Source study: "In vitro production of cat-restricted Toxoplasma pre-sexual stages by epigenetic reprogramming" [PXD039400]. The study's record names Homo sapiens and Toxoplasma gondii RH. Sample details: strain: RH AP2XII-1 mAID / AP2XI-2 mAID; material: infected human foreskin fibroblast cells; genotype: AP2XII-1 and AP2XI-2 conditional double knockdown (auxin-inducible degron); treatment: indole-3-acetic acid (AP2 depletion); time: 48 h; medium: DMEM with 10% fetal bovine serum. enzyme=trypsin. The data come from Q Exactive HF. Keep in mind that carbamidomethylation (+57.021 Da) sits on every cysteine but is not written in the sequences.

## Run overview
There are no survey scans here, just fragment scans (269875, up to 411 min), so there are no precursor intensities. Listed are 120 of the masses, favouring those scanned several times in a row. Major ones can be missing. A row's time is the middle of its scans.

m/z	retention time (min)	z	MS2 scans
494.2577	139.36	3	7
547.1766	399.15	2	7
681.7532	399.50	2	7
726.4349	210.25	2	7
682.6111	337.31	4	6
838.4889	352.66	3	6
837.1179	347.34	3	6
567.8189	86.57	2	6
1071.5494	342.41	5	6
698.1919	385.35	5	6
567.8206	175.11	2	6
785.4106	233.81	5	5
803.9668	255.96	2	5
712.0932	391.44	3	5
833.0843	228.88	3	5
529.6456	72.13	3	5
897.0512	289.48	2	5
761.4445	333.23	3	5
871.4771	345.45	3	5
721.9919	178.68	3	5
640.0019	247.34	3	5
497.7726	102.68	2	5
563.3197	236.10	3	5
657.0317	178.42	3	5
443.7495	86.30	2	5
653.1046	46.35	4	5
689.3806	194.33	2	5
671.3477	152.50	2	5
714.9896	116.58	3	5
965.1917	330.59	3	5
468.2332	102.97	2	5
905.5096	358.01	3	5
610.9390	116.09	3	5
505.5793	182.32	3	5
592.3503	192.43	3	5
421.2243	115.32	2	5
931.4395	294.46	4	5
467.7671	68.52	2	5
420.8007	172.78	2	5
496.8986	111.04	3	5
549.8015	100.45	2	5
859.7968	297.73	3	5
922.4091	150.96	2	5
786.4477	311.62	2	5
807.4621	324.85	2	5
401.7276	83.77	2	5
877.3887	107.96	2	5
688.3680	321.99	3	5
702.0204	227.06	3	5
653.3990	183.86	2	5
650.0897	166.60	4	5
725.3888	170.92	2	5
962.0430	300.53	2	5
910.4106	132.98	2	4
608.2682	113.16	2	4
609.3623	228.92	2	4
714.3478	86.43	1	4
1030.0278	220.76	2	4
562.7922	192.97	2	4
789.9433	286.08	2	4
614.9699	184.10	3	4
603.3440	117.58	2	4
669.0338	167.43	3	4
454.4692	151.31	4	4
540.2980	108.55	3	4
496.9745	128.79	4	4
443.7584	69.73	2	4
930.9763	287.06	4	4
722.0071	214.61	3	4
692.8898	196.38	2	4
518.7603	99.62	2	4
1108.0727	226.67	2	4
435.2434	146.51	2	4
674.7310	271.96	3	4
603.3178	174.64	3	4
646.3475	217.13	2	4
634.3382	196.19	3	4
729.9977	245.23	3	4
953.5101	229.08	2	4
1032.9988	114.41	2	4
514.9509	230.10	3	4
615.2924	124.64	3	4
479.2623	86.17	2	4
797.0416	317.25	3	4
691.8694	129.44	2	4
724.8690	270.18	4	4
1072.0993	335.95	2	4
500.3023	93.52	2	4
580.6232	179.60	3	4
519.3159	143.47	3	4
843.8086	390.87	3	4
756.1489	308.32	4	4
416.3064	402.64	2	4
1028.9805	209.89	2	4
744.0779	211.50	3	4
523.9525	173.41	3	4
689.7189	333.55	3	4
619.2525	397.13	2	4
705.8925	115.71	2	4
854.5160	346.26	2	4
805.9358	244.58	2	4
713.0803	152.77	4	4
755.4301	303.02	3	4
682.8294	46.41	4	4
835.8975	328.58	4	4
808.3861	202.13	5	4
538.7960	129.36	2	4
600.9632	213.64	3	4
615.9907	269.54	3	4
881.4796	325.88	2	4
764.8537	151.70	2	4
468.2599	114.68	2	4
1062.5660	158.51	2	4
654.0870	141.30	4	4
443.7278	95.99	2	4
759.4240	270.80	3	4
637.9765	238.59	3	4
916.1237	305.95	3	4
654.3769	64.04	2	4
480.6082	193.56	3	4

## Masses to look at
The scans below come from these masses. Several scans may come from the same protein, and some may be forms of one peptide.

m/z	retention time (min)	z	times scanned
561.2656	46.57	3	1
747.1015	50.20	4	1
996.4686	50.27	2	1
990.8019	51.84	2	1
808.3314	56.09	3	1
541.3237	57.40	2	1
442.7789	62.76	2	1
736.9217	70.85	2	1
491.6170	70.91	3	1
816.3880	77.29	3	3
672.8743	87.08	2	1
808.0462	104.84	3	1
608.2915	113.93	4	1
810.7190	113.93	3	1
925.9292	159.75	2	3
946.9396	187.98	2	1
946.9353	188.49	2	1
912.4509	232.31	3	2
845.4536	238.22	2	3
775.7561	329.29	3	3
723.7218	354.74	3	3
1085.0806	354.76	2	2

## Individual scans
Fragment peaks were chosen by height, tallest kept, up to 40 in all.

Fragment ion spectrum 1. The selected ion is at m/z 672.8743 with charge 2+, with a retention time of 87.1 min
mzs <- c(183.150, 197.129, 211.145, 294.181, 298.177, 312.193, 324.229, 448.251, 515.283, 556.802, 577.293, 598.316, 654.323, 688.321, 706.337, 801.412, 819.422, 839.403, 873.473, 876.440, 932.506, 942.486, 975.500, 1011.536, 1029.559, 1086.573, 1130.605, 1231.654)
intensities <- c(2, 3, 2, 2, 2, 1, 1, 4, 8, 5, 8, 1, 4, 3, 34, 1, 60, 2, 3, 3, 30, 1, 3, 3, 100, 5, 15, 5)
Ion assignments: 448.251 = y4, 577.293 = y5, 706.337 = y6, 819.422 = y7, 932.506 = y8, 1029.559 = y9, 515.283 = y9(2+), 1130.605 = y10, 1231.654 = y11, 688.321 = y6-H2O, 801.412 = y7-H2O, 556.802 = y10-H2O(2+), 197.129 = b2-H2O, 298.177 = b3-H2O, 183.150 = int(PL-CO), 211.145 = int(PL), 294.181 = int(TPL-H2O), 312.193 = int(TPL), 324.229 = int(PLI)
Candidate: LTTPLIEESSVR
Assignment confidence: 99%

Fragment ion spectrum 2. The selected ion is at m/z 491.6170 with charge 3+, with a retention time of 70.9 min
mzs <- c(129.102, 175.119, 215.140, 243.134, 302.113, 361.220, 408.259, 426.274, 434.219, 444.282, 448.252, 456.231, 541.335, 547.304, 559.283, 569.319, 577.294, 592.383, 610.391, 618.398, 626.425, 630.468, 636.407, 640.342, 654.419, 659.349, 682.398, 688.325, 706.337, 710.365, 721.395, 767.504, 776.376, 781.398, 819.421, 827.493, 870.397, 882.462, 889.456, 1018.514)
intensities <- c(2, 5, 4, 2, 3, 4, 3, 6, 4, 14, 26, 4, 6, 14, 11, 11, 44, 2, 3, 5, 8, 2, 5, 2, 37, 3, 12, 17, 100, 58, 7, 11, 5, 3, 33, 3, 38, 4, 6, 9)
Compared with scan 1, the neutral mass is about 128.10 Da heavier. Shared peaks include that scan's y4, y5, y6 and y7.
Ion assignments: 175.119 = y1, 361.220 = y3, 448.252 = y4, 577.294 = y5, 706.337 = y6, 819.421 = y7, 444.282 = b4, 541.335 = b5, 654.419 = b6, 767.504 = b7, 559.283 = y5-H2O, 688.325 = y6-H2O, 426.274 = b4-H2O, 636.407 = b6-H2O, 626.425 = a6, 215.140 = int(LT), 243.134 = int(IE)
Candidate: KLTTPLIEESSVR
Assignment confidence: 99%

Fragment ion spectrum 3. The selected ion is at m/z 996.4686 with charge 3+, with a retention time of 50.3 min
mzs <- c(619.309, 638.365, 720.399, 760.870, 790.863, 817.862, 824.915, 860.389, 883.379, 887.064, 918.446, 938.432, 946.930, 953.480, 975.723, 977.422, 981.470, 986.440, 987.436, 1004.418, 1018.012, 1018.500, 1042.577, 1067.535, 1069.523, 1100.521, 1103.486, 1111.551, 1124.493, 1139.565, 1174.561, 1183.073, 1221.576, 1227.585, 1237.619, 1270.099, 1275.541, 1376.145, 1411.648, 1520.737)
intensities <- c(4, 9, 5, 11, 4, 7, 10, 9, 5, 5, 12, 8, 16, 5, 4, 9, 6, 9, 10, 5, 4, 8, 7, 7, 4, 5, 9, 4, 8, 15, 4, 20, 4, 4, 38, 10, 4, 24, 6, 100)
Ion assignments: 638.365 = y6, 1069.523 = y11, 1237.619 = y13, 619.309 = y13(2+), 1520.737 = y16, 760.870 = y16(2+), 824.915 = y17(2+), 953.480 = y20(2+), 1018.012 = y21(2+), 1067.535 = y22(2+), 1139.565 = y24(2+), 1183.073 = y25(2+), 1270.099 = y27(2+), 1376.145 = y29(2+), 1174.561 = y25-NH3(2+), 1411.648 = b30-NH3(2+)
Candidate: M[+15.9949]SPDSSSGSVESAVKPGEPASGESAPTGHVK as its M+2 isotope
Assignment confidence: 90%

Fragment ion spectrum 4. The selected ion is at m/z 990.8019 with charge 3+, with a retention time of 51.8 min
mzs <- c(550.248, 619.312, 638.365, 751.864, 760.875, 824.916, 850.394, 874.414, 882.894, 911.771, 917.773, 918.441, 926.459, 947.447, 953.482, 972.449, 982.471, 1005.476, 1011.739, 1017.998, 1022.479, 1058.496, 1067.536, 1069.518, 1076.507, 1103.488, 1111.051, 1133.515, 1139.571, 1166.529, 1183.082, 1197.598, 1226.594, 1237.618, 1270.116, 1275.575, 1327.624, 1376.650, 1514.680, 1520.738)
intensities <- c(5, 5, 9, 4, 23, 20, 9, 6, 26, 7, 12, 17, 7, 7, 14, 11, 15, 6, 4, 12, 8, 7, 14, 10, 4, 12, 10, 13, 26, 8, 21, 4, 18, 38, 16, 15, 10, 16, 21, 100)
Ion assignments: 638.365 = y6, 1069.518 = y11, 1237.618 = y13, 619.312 = y13(2+), 1520.738 = y16, 760.875 = y16(2+), 824.916 = y17(2+), 953.482 = y20(2+), 1017.998 = y21(2+), 1067.536 = y22(2+), 1111.051 = y23(2+), 1139.571 = y24(2+), 1183.082 = y25(2+), 1226.594 = y26(2+), 1270.116 = y27(2+), 1327.624 = y28(2+), 917.773 = y29(3+), 1166.529 = b25(2+), 751.864 = y16-H2O(2+)
Candidate: MSPDSSSGSVESAVKPGEPASGESAPTGHVK as its M+1 isotope
Assignment confidence: 90%

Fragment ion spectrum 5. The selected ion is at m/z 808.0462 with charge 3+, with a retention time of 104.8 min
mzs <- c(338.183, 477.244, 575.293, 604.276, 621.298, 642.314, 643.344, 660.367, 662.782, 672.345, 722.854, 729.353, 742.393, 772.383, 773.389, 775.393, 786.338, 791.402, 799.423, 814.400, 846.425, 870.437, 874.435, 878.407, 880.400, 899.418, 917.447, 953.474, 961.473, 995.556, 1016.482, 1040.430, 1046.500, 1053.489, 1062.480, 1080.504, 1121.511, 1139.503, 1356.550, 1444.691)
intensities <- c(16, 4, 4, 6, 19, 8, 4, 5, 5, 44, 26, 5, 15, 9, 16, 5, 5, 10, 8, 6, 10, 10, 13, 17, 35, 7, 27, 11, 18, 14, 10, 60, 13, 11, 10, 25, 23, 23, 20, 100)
Ion assignments: 338.183 = y2, 621.298 = y5, 880.400 = y8, 1040.430 = y9, 1139.503 = y10, 1356.550 = y12, 742.393 = b6, 953.474 = b8, 477.244 = b8(2+), 642.314 = b11(2+), 604.276 = y5-NH3
Candidate: KVEHFTPNIGCVCAGMPADYR
Assignment confidence: 90%

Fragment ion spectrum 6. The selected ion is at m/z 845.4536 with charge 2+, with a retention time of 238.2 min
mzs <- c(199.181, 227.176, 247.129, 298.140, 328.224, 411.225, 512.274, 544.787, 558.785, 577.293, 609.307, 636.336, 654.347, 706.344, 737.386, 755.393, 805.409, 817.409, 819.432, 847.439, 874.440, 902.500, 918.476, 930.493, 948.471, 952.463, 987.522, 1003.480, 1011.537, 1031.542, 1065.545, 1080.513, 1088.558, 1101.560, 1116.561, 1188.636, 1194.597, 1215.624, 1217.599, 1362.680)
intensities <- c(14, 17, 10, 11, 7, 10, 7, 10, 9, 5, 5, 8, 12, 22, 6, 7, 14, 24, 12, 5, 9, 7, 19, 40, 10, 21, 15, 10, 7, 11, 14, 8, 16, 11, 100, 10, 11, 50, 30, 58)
Ion assignments: 247.129 = y2, 952.463 = y8, 1065.545 = y9, 1194.597 = y10, 1362.680 = y12, 227.176 = b2, 328.224 = b3, 199.181 = a2, 298.140 = int(PAE), 411.225 = int(PAEI), 654.347 = int(PAEIKD)
Candidate: ILTPAEIKDYLGEVE
Assignment confidence: 90%

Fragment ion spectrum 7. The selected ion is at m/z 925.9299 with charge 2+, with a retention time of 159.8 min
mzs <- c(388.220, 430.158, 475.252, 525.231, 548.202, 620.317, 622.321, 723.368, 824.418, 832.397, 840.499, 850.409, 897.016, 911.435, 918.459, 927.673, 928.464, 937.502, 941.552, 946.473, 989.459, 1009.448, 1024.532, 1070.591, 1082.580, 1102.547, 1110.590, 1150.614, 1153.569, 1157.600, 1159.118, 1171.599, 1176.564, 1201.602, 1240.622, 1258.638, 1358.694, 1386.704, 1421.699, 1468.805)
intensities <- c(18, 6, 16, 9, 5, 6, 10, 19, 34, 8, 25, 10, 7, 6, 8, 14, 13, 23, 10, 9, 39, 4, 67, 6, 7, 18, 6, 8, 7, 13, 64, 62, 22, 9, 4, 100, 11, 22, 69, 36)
Ion assignments: 388.220 = y4, 475.252 = y5, 622.321 = y6, 723.368 = y7, 824.418 = y8, 937.502 = y9, 1024.532 = y10, 1171.599 = y11, 1258.638 = y12, 1421.699 = y13, 430.158 = b5, 1240.622 = y12-H2O
Candidate: AGDGEYSFSLTTFSPSGK
Assignment confidence: 99%

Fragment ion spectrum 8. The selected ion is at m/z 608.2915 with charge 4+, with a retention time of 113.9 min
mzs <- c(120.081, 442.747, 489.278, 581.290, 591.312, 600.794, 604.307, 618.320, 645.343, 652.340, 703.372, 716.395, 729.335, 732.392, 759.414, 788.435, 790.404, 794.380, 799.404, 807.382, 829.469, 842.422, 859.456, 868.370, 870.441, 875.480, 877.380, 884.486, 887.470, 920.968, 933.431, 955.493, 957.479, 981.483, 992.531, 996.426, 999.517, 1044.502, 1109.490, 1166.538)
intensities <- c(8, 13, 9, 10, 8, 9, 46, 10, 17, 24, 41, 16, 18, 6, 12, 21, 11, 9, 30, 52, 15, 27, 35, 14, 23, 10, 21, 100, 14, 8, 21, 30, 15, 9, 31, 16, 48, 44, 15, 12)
Ion assignments: 604.307 = y5, 703.372 = y6, 859.456 = y8, 842.422 = y8-NH3, 933.431 = b18-H2O(2+), 120.081 = F immonium
Candidate: EGFEGAMNEHNIEIGVVGEDRK
Assignment confidence: 60%

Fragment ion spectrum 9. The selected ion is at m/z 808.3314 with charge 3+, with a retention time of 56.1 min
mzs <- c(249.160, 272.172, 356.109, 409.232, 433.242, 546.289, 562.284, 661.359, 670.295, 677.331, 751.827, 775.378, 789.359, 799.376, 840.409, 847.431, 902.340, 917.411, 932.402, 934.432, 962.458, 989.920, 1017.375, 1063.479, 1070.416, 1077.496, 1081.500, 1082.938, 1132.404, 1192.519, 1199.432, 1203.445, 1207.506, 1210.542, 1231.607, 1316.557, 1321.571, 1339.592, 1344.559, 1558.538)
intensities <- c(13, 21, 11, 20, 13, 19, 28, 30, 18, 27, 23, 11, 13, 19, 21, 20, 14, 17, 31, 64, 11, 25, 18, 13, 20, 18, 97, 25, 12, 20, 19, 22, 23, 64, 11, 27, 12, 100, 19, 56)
Ion assignments: 433.242 = y4, 562.284 = y5, 661.359 = y6, 847.431 = y7, 962.458 = y8, 1077.496 = y9, 932.402 = y16(2+), 989.920 = y17(2+), 1082.938 = y19(2+), 356.109 = b3-H2O, 1070.416 = b10-H2O, 1199.432 = b11-H2O, 1558.538 = b14-H2O
Candidate: EEDADAGRDEEEDDWVEAQSK
Assignment confidence: 90%

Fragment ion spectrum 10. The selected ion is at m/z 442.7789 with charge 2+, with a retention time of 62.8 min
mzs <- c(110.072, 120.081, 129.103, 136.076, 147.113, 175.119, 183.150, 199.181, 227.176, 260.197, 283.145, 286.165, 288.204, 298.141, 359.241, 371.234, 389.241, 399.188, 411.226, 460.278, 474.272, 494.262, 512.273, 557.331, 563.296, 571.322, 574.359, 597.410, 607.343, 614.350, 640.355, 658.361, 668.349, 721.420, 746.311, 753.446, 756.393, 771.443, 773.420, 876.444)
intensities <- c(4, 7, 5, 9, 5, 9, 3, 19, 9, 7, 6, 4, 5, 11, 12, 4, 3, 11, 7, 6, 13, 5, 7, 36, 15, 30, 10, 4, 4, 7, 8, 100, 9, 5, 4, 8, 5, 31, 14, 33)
Compared with scan 6, this peptide measures about 805.35 Da lighter. Recurring here: scan 6's b2. Shifted by that mass: that scan's y8 to 147.113 (y1 here), y9 to 260.197 (y2 here), y10 to 389.241 (y3 here), y12 to 557.331 (y5 here).
Ion assignments: 147.113 = y1, 260.197 = y2, 389.241 = y3, 460.278 = y4, 557.331 = y5, 227.176 = b2, 129.103 = y1-H2O, 371.234 = y3-H2O, 753.446 = y7-H2O, 607.343 = b6-H2O, 199.181 = a2, 298.141 = int(PAE), 399.188 = int(TPAE), 411.226 = int(PAEI)
Candidate: ILTPAEIK
Assignment confidence: 99%
Likely also present: LLSPDAIR, charge 2, m/z 442.76; its peaks: 175.119 = y1, 288.204 = y2, 359.241 = y3, 474.272 = y4, 571.322 = y5, 771.443 = y7

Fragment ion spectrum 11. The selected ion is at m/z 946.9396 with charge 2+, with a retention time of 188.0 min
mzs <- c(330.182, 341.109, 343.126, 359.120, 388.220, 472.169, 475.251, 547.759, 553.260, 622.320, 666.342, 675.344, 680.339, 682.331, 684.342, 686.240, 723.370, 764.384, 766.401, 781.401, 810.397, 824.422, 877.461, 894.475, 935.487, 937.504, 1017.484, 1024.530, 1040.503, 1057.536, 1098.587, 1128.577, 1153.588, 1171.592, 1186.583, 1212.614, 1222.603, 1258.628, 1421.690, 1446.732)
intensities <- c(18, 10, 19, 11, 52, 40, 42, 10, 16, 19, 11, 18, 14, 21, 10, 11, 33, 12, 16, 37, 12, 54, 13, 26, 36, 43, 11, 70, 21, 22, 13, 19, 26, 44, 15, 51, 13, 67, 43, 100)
Against scan 7, this peptide measures about 42.02 Da heavier. The peaks in common include scan 7's y6, y7, y8, y9, y10, y11, y12 and y13. Moved by the same mass: scan 7's b5 to 472.169.
Ion assignments: 388.220 = y4, 475.251 = y5, 622.320 = y6, 723.370 = y7, 824.422 = y8, 937.504 = y9, 1024.530 = y10, 1171.592 = y11, 1258.628 = y12, 1421.690 = y13, 343.126 = b4, 472.169 = b5, 1153.588 = y11-H2O, 359.120 = int(GDGE)
Candidate: [+42.0106]-AGDGEYSFSLTTFSPSGK
Assignment confidence: 90%
Likely also present: FSLVPHNYGLVLYENK, charge 2, m/z 947.00; its peaks: 553.260 = y4, 666.342 = y5, 1098.587 = y9, 1446.732 = y12

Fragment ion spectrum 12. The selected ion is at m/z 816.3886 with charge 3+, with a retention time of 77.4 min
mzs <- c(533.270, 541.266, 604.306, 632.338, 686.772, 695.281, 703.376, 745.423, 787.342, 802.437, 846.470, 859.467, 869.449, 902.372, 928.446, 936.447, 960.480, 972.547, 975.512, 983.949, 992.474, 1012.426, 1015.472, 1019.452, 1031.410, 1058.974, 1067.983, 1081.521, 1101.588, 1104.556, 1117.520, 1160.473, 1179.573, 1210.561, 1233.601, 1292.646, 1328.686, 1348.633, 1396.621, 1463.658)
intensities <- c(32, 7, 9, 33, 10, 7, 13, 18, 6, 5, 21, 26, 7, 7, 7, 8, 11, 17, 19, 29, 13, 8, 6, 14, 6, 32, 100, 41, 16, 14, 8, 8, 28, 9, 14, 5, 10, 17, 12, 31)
Ion assignments: 604.306 = y5, 703.376 = y6, 802.437 = y7, 859.467 = y8, 972.547 = y9, 1101.588 = y10, 928.446 = y16(2+), 992.474 = y18(2+), 960.480 = y18-CH4SO(2+), 983.949 = y18-NH3(2+)
Candidate: EGFEGAM[+15.9949]NEHNIEIGVVGEDRK as its M+1 isotope
Assignment confidence: 90%

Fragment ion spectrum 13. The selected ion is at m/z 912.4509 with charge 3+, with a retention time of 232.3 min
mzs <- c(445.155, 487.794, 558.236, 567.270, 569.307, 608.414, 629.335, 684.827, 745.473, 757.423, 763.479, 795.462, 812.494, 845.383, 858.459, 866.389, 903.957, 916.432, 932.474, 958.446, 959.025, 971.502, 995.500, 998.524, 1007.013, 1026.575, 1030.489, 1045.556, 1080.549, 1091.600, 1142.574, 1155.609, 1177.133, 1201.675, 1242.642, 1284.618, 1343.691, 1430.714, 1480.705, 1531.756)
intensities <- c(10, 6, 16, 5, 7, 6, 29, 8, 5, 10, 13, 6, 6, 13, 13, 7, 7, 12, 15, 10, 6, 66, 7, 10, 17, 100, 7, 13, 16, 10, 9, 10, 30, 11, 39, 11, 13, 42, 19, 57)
Ion assignments: 629.335 = y7, 757.423 = y8, 1026.575 = y11, 1155.609 = y12, 1242.642 = y13, 1343.691 = y14, 1430.714 = y15, 1531.756 = y16, 858.459 = y18(2+), 971.502 = y20(2+), 1007.013 = y21(2+), 1080.549 = y22(2+), 569.307 = y12-H2O(2+), 445.155 = b3-H2O, 558.236 = b4-H2O
Candidate: [+42.0106]-M[+15.9949]WSIFAPEALTSTSEPATKPAGGATR
Assignment confidence: 90%

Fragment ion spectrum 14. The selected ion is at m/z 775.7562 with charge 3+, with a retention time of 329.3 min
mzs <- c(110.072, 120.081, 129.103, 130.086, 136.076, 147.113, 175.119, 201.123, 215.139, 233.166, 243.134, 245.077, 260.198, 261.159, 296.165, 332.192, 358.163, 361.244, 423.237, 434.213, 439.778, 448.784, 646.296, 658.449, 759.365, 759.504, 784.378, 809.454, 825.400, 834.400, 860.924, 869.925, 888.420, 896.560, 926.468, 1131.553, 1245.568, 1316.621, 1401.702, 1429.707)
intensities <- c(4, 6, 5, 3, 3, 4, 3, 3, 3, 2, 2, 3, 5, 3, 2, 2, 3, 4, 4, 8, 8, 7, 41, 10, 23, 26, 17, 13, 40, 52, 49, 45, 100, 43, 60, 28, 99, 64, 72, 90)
Ion assignments: 147.113 = y1, 260.198 = y2, 361.244 = y3, 658.449 = y6, 759.504 = y7, 896.560 = y8, 448.784 = y8(2+), 434.213 = b3, 646.296 = b5, 759.365 = b6, 888.420 = b7, 1245.568 = b10, 1316.621 = b11, 1429.707 = b12, 834.400 = b14(2+), 869.925 = b15(2+), 926.468 = b16(2+), 129.103 = y1-H2O, 130.086 = y1-NH3, 439.778 = y8-H2O(2+), 825.400 = b14-H2O(2+), 860.924 = b15-H2O(2+), 1401.702 = a12, 215.139 = int(LT), 243.134 = int(IE), 245.077 = int(ED), 358.163 = int(DIE), 423.237 = int(AIHT), 110.072 = H immonium, 136.076 = Y immonium
Candidate: RYNPDIELEDAIHTAILTLK
Assignment confidence: 99%

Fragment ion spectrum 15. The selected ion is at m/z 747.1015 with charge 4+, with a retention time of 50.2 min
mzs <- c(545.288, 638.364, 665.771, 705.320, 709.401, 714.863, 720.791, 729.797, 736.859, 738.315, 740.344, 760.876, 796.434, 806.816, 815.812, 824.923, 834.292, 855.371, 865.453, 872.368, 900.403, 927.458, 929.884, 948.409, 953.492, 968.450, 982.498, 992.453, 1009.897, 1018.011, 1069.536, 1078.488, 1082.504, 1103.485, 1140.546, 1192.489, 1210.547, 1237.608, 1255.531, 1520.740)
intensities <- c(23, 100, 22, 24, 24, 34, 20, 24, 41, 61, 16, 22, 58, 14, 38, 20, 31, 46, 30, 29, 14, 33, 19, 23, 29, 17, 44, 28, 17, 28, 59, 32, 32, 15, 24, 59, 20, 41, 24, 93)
Ion assignments: 638.364 = y6, 709.401 = y7, 796.434 = y8, 982.498 = y10, 1069.536 = y11, 1520.740 = y16, 760.876 = y16(2+), 824.923 = y17(2+), 953.492 = y20(2+), 1018.011 = y21(2+), 865.453 = y18-H2O(2+), 834.292 = b9-H2O
Candidate: M[+15.9949]SPDSSSGSVESAVKPGEPASGESAPTGHVK
Assignment confidence: 90%

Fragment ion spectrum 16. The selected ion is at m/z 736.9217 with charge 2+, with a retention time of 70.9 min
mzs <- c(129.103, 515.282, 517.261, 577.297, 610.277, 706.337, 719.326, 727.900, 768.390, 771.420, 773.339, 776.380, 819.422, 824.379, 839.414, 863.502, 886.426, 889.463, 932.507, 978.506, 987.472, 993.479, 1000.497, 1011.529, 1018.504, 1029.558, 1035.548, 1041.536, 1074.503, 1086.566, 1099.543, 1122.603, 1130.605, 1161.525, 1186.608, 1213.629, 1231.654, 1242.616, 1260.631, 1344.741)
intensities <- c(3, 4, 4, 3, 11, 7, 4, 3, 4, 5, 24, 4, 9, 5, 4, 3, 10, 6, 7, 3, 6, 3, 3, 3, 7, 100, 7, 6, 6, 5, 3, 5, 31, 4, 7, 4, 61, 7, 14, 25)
Same neutral mass as scan 2, at another charge and at about the same time. Recurring here: that scan's y5, y6 and y7.
Ion assignments: 577.297 = y5, 706.337 = y6, 819.422 = y7, 932.507 = y8, 1029.558 = y9, 515.282 = y9(2+), 1130.605 = y10, 1231.654 = y11, 1344.741 = y12
Candidate: KLTTPLIEESSVR
Assignment confidence: 99%
Likely also present: VIELELNEEEKK, charge 2, m/z 736.90; its peaks: 776.380 = y6, 889.463 = y7, 1018.504 = y8, 1260.631 = y10

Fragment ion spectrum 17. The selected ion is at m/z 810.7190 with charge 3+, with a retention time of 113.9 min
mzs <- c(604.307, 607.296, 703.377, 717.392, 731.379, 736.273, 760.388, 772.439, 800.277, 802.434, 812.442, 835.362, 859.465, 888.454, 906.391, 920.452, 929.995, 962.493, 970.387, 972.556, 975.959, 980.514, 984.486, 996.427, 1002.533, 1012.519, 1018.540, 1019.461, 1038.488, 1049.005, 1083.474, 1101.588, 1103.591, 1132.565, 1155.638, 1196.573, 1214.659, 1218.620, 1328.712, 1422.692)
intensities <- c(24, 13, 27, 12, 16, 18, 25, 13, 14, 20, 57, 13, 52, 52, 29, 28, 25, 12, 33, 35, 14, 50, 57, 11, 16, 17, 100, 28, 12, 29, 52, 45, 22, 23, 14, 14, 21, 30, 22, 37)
Ion assignments: 604.307 = y5, 703.377 = y6, 802.434 = y7, 859.465 = y8, 972.556 = y9, 1101.588 = y10, 1214.659 = y11, 1328.712 = y12, 920.452 = y16(2+), 984.486 = y18(2+), 1049.005 = y19(2+), 975.959 = y18-NH3(2+)
Candidate: EGFEGAMNEHNIEIGVVGEDRK
Assignment confidence: 99%

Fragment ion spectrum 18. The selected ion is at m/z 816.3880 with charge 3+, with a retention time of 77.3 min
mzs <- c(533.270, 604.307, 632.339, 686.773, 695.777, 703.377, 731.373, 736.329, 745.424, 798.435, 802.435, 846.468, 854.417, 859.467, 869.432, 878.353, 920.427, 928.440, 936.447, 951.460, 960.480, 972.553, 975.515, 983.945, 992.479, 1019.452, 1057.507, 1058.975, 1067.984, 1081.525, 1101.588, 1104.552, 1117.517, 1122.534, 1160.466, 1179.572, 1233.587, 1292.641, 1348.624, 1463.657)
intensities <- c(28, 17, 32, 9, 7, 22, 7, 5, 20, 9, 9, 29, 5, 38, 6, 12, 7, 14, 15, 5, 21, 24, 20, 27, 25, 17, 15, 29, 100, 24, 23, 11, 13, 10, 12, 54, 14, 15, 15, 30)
Ion assignments: 604.307 = y5, 703.377 = y6, 802.435 = y7, 859.467 = y8, 972.553 = y9, 1101.588 = y10, 928.440 = y16(2+), 992.479 = y18(2+), 960.480 = y18-CH4SO(2+)
Candidate: EGFEGAM[+15.9949]NEHNIEIGVVGEDRK as its M+1 isotope
Assignment confidence: 90%

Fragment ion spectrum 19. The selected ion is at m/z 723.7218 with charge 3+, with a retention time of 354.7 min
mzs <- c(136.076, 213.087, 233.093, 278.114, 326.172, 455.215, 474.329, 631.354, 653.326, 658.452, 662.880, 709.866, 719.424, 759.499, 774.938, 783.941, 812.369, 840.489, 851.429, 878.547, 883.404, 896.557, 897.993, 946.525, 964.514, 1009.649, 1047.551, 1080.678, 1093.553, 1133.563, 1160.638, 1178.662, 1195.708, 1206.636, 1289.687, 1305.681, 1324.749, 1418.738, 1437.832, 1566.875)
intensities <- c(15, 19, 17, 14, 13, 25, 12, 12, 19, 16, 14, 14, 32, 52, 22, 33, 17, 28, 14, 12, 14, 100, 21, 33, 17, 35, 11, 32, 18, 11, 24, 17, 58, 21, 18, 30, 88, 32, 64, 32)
Relative to scan 14, the neutral mass is about 156.10 Da lighter. Recurring here: that scan's y6, y7 and y8. Shifted by that mass: scan 14's b3 to 278.114 (b2 here).
Ion assignments: 474.329 = y4, 658.452 = y6, 759.499 = y7, 896.557 = y8, 1009.649 = y9, 1080.678 = y10, 1195.708 = y11, 1324.749 = y12, 662.880 = y12(2+), 1437.832 = y13, 719.424 = y13(2+), 1566.875 = y14, 783.941 = y14(2+), 840.489 = y15(2+), 897.993 = y16(2+), 946.525 = y17(2+), 631.354 = y17(3+), 278.114 = b2, 878.547 = y8-H2O, 774.938 = y14-H2O(2+), 213.087 = int(PD), 326.172 = int(PDI), 455.215 = int(PDIE), 136.076 = Y immonium
Candidate: YNPDIELEDAIHTAILTLK
Assignment confidence: 99%

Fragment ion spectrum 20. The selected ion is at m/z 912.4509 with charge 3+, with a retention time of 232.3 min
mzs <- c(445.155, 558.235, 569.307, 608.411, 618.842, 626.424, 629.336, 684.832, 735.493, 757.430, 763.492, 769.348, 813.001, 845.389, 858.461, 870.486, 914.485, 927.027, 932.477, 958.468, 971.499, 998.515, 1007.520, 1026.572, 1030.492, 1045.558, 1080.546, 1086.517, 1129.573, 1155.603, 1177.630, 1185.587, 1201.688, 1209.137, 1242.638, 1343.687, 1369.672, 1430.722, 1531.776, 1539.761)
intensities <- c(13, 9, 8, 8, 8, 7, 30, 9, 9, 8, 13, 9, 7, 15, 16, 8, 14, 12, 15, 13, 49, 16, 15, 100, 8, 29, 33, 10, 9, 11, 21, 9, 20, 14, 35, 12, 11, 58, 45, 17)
Same precursor as scan 13 and at about the same time. The peaks in common include scan 13's y12, y13, y14, y15, y16, y18(2+), y20(2+) and y22(2+).
Ion assignments: 629.336 = y7, 757.430 = y8, 1026.572 = y11, 1155.603 = y12, 1242.638 = y13, 1343.687 = y14, 1430.722 = y15, 1531.776 = y16, 858.461 = y18(2+), 971.499 = y20(2+), 1080.546 = y22(2+), 569.307 = y12-H2O(2+), 998.515 = y21-NH3(2+), 445.155 = b3-H2O, 558.235 = b4-H2O
Candidate: [+42.0106]-M[+15.9949]WSIFAPEALTSTSEPATKPAGGATR
Assignment confidence: 90%

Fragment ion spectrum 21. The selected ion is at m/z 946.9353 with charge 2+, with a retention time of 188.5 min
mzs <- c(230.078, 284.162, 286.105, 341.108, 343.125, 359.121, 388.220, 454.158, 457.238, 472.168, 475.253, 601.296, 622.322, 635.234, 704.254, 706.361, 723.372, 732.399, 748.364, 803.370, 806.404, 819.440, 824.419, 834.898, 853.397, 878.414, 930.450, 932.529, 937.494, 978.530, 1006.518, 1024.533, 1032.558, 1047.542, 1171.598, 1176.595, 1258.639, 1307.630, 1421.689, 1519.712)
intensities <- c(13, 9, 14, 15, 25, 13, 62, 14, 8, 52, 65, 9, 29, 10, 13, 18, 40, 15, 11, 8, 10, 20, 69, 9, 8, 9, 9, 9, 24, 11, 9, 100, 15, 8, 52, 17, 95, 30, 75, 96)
The same precursor as scan 11. Recurring here: scan 11's y6, y7, y8, y9, y10, y11, y12 and y13.
Ion assignments: 388.220 = y4, 475.253 = y5, 622.322 = y6, 723.372 = y7, 824.419 = y8, 937.494 = y9, 1024.533 = y10, 1171.598 = y11, 1258.639 = y12, 1421.689 = y13, 286.105 = b3, 343.125 = b4, 472.168 = b5, 635.234 = b6, 457.238 = y5-H2O, 806.404 = y8-H2O, 1006.518 = y10-H2O, 454.158 = b5-H2O, 704.254 = b7-H2O, 230.078 = int(GDG), 359.121 = int(GDGE)
Candidate: [+42.0106]-AGDGEYSFSLTTFSPSGK
Assignment confidence: 99%

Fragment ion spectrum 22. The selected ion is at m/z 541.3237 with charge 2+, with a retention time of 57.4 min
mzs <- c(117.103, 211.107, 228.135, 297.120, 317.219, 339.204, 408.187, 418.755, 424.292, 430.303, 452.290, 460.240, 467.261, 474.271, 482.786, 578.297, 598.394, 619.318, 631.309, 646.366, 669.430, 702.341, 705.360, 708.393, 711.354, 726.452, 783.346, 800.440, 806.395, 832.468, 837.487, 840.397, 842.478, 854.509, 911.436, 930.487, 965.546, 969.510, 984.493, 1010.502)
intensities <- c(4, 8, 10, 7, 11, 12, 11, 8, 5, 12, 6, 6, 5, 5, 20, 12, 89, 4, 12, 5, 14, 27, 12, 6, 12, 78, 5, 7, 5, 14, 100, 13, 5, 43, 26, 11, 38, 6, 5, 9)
Ion assignments: 317.219 = y3, 430.303 = y4, 598.394 = y6, 669.430 = y7, 726.452 = y8, 854.509 = y9, 228.135 = b2, 837.487 = y9-NH3, 965.546 = y10-NH3, 211.107 = b2-NH3, 339.204 = int(PALG), 452.290 = int(PALGI)
Candidate: VQQGAPALGIK
Assignment confidence: 99%

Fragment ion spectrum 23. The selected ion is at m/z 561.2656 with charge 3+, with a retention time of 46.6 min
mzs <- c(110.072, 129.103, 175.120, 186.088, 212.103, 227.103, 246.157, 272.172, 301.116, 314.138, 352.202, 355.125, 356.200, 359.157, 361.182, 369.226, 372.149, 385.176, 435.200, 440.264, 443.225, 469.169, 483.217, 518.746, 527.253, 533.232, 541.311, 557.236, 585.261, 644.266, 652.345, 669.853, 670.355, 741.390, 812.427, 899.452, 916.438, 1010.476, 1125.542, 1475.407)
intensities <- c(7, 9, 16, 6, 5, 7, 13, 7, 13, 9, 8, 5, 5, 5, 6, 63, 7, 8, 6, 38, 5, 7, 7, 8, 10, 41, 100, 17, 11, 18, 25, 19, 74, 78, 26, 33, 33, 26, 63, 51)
Ion assignments: 175.120 = y1, 272.172 = y2, 369.226 = y3, 440.264 = y4, 541.311 = y5, 670.355 = y6, 741.390 = y7, 812.427 = y8, 899.452 = y9, 1125.542 = y11, 186.088 = b2, 301.116 = b3, 372.149 = b4, 557.236 = b6, 352.202 = y3-NH3, 652.345 = y6-H2O, 355.125 = b4-NH3, 469.169 = b5-NH3, 227.103 = int(PE), 314.138 = int(PES), 359.157 = int(ESAA), 385.176 = int(APES)
Candidate: GQDANAPESAAETAPPR
Assignment confidence: 99%

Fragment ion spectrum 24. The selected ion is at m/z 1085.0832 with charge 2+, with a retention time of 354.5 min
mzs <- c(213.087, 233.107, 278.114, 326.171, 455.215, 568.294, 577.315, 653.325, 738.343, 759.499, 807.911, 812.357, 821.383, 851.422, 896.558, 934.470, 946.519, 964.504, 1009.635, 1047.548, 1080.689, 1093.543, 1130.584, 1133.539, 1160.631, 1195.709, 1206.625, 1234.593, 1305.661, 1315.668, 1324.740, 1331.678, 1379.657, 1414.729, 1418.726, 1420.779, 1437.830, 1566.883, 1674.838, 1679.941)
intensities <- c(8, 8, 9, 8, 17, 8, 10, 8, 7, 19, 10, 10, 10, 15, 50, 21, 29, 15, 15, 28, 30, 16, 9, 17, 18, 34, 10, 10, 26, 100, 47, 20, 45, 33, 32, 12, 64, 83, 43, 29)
The same neutral mass as scan 19, in a different charge state and at about the same time. The peaks in common include that scan's y8, y9, y10, y11, y12, y13, y14 and y17(2+).
Ion assignments: 759.499 = y7, 896.558 = y8, 1009.635 = y9, 1080.689 = y10, 1195.709 = y11, 1324.740 = y12, 1437.830 = y13, 1566.883 = y14, 1679.941 = y15, 946.519 = y17(2+), 278.114 = b2, 1420.779 = y13-NH3, 213.087 = int(PD), 326.171 = int(PDI), 455.215 = int(PDIE)
Candidate: YNPDIELEDAIHTAILTLK
Assignment confidence: 99%
Likely also present: ELVSPYVGQM[+15.9949]LLEDMLTGR, charge 2, m/z 1084.05; its peaks: 577.315 = y5, 821.383 = y7, 934.470 = y8, 1047.548 = y9

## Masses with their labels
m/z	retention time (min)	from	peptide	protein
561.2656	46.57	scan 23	GQDANAPESAAETAPPR	Uncharacterized protein (B9Q3H1)
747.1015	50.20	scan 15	M[+15.9949]SPDSSSGSVESAVKPGEPASGESAPTGHVK	Uncharacterized protein (B9Q3H1)
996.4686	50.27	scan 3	M[+15.9949]SPDSSSGSVESAVKPGEPASGESAPTGHVK as its M+2 isotope	Uncharacterized protein (B9Q3H1)
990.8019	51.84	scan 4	MSPDSSSGSVESAVKPGEPASGESAPTGHVK as its M+1 isotope	Uncharacterized protein (B9Q3H1)
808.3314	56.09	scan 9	EEDADAGRDEEEDDWVEAQSK	Uncharacterized protein (B9Q3H1)
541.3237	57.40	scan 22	VQQGAPALGIK	Proteasome subunit alpha type-2 (B9PSG2)
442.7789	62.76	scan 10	ILTPAEIK	Proteasome subunit alpha type-2 (B9PSG2)
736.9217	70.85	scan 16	KLTTPLIEESSVR	Proteasome subunit alpha type-2 (B9PSG2)
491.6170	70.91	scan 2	KLTTPLIEESSVR	Proteasome subunit alpha type-2 (B9PSG2)
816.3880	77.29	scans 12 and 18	EGFEGAM[+15.9949]NEHNIEIGVVGEDRK as its M+1 isotope	Proteasome subunit alpha type-2 (B9PSG2)
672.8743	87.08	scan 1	LTTPLIEESSVR	Proteasome subunit alpha type-2 (B9PSG2)
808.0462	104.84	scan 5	KVEHFTPNIGCVCAGMPADYR	Proteasome subunit alpha type-2 (B9PSG2)
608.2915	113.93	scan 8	EGFEGAMNEHNIEIGVVGEDRK (uncertain)	Proteasome subunit alpha type-2 (B9PSG2), if the peptide is right
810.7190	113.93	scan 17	EGFEGAMNEHNIEIGVVGEDRK	Proteasome subunit alpha type-2 (B9PSG2)
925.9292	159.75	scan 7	AGDGEYSFSLTTFSPSGK	Proteasome subunit alpha type-2 (B9PSG2)
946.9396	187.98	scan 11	[+42.0106]-AGDGEYSFSLTTFSPSGK	Proteasome subunit alpha type-2 (B9PSG2)
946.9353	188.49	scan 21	[+42.0106]-AGDGEYSFSLTTFSPSGK	Proteasome subunit alpha type-2 (B9PSG2)
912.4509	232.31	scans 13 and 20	[+42.0106]-M[+15.9949]WSIFAPEALTSTSEPATKPAGGATR	Uncharacterized protein (B9Q3H1)
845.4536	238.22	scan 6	ILTPAEIKDYLGEVE	Proteasome subunit alpha type-2 (B9PSG2)
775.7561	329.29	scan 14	RYNPDIELEDAIHTAILTLK	Proteasome subunit alpha type-2 (B9PSG2)
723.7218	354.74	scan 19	YNPDIELEDAIHTAILTLK	Proteasome subunit alpha type-2 (B9PSG2)
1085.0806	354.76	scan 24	YNPDIELEDAIHTAILTLK	Proteasome subunit alpha type-2 (B9PSG2)

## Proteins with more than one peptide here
- Scans 1, 2, 5, 6, 7, 10, 11, 12, 14, 16, 17, 18, 19, 21, 22 and 24: 10 peptides of Proteasome subunit alpha type-2 (BN1205_034070, B9PSG2, Toxoplasma gondii). These scans cover residues 2-19, 30-40, 52-85, 178-219 and 222-236 of its 236 residues. Scan 8 may belong here too.
- Scans 3, 4, 9, 13, 15, 20 and 23: 4 peptides of Uncharacterized protein (BN1205_069700, B9Q3H1, Toxoplasma gondii). These scans cover residues 1-57, 96-116 and 273-289 of its 433 residues.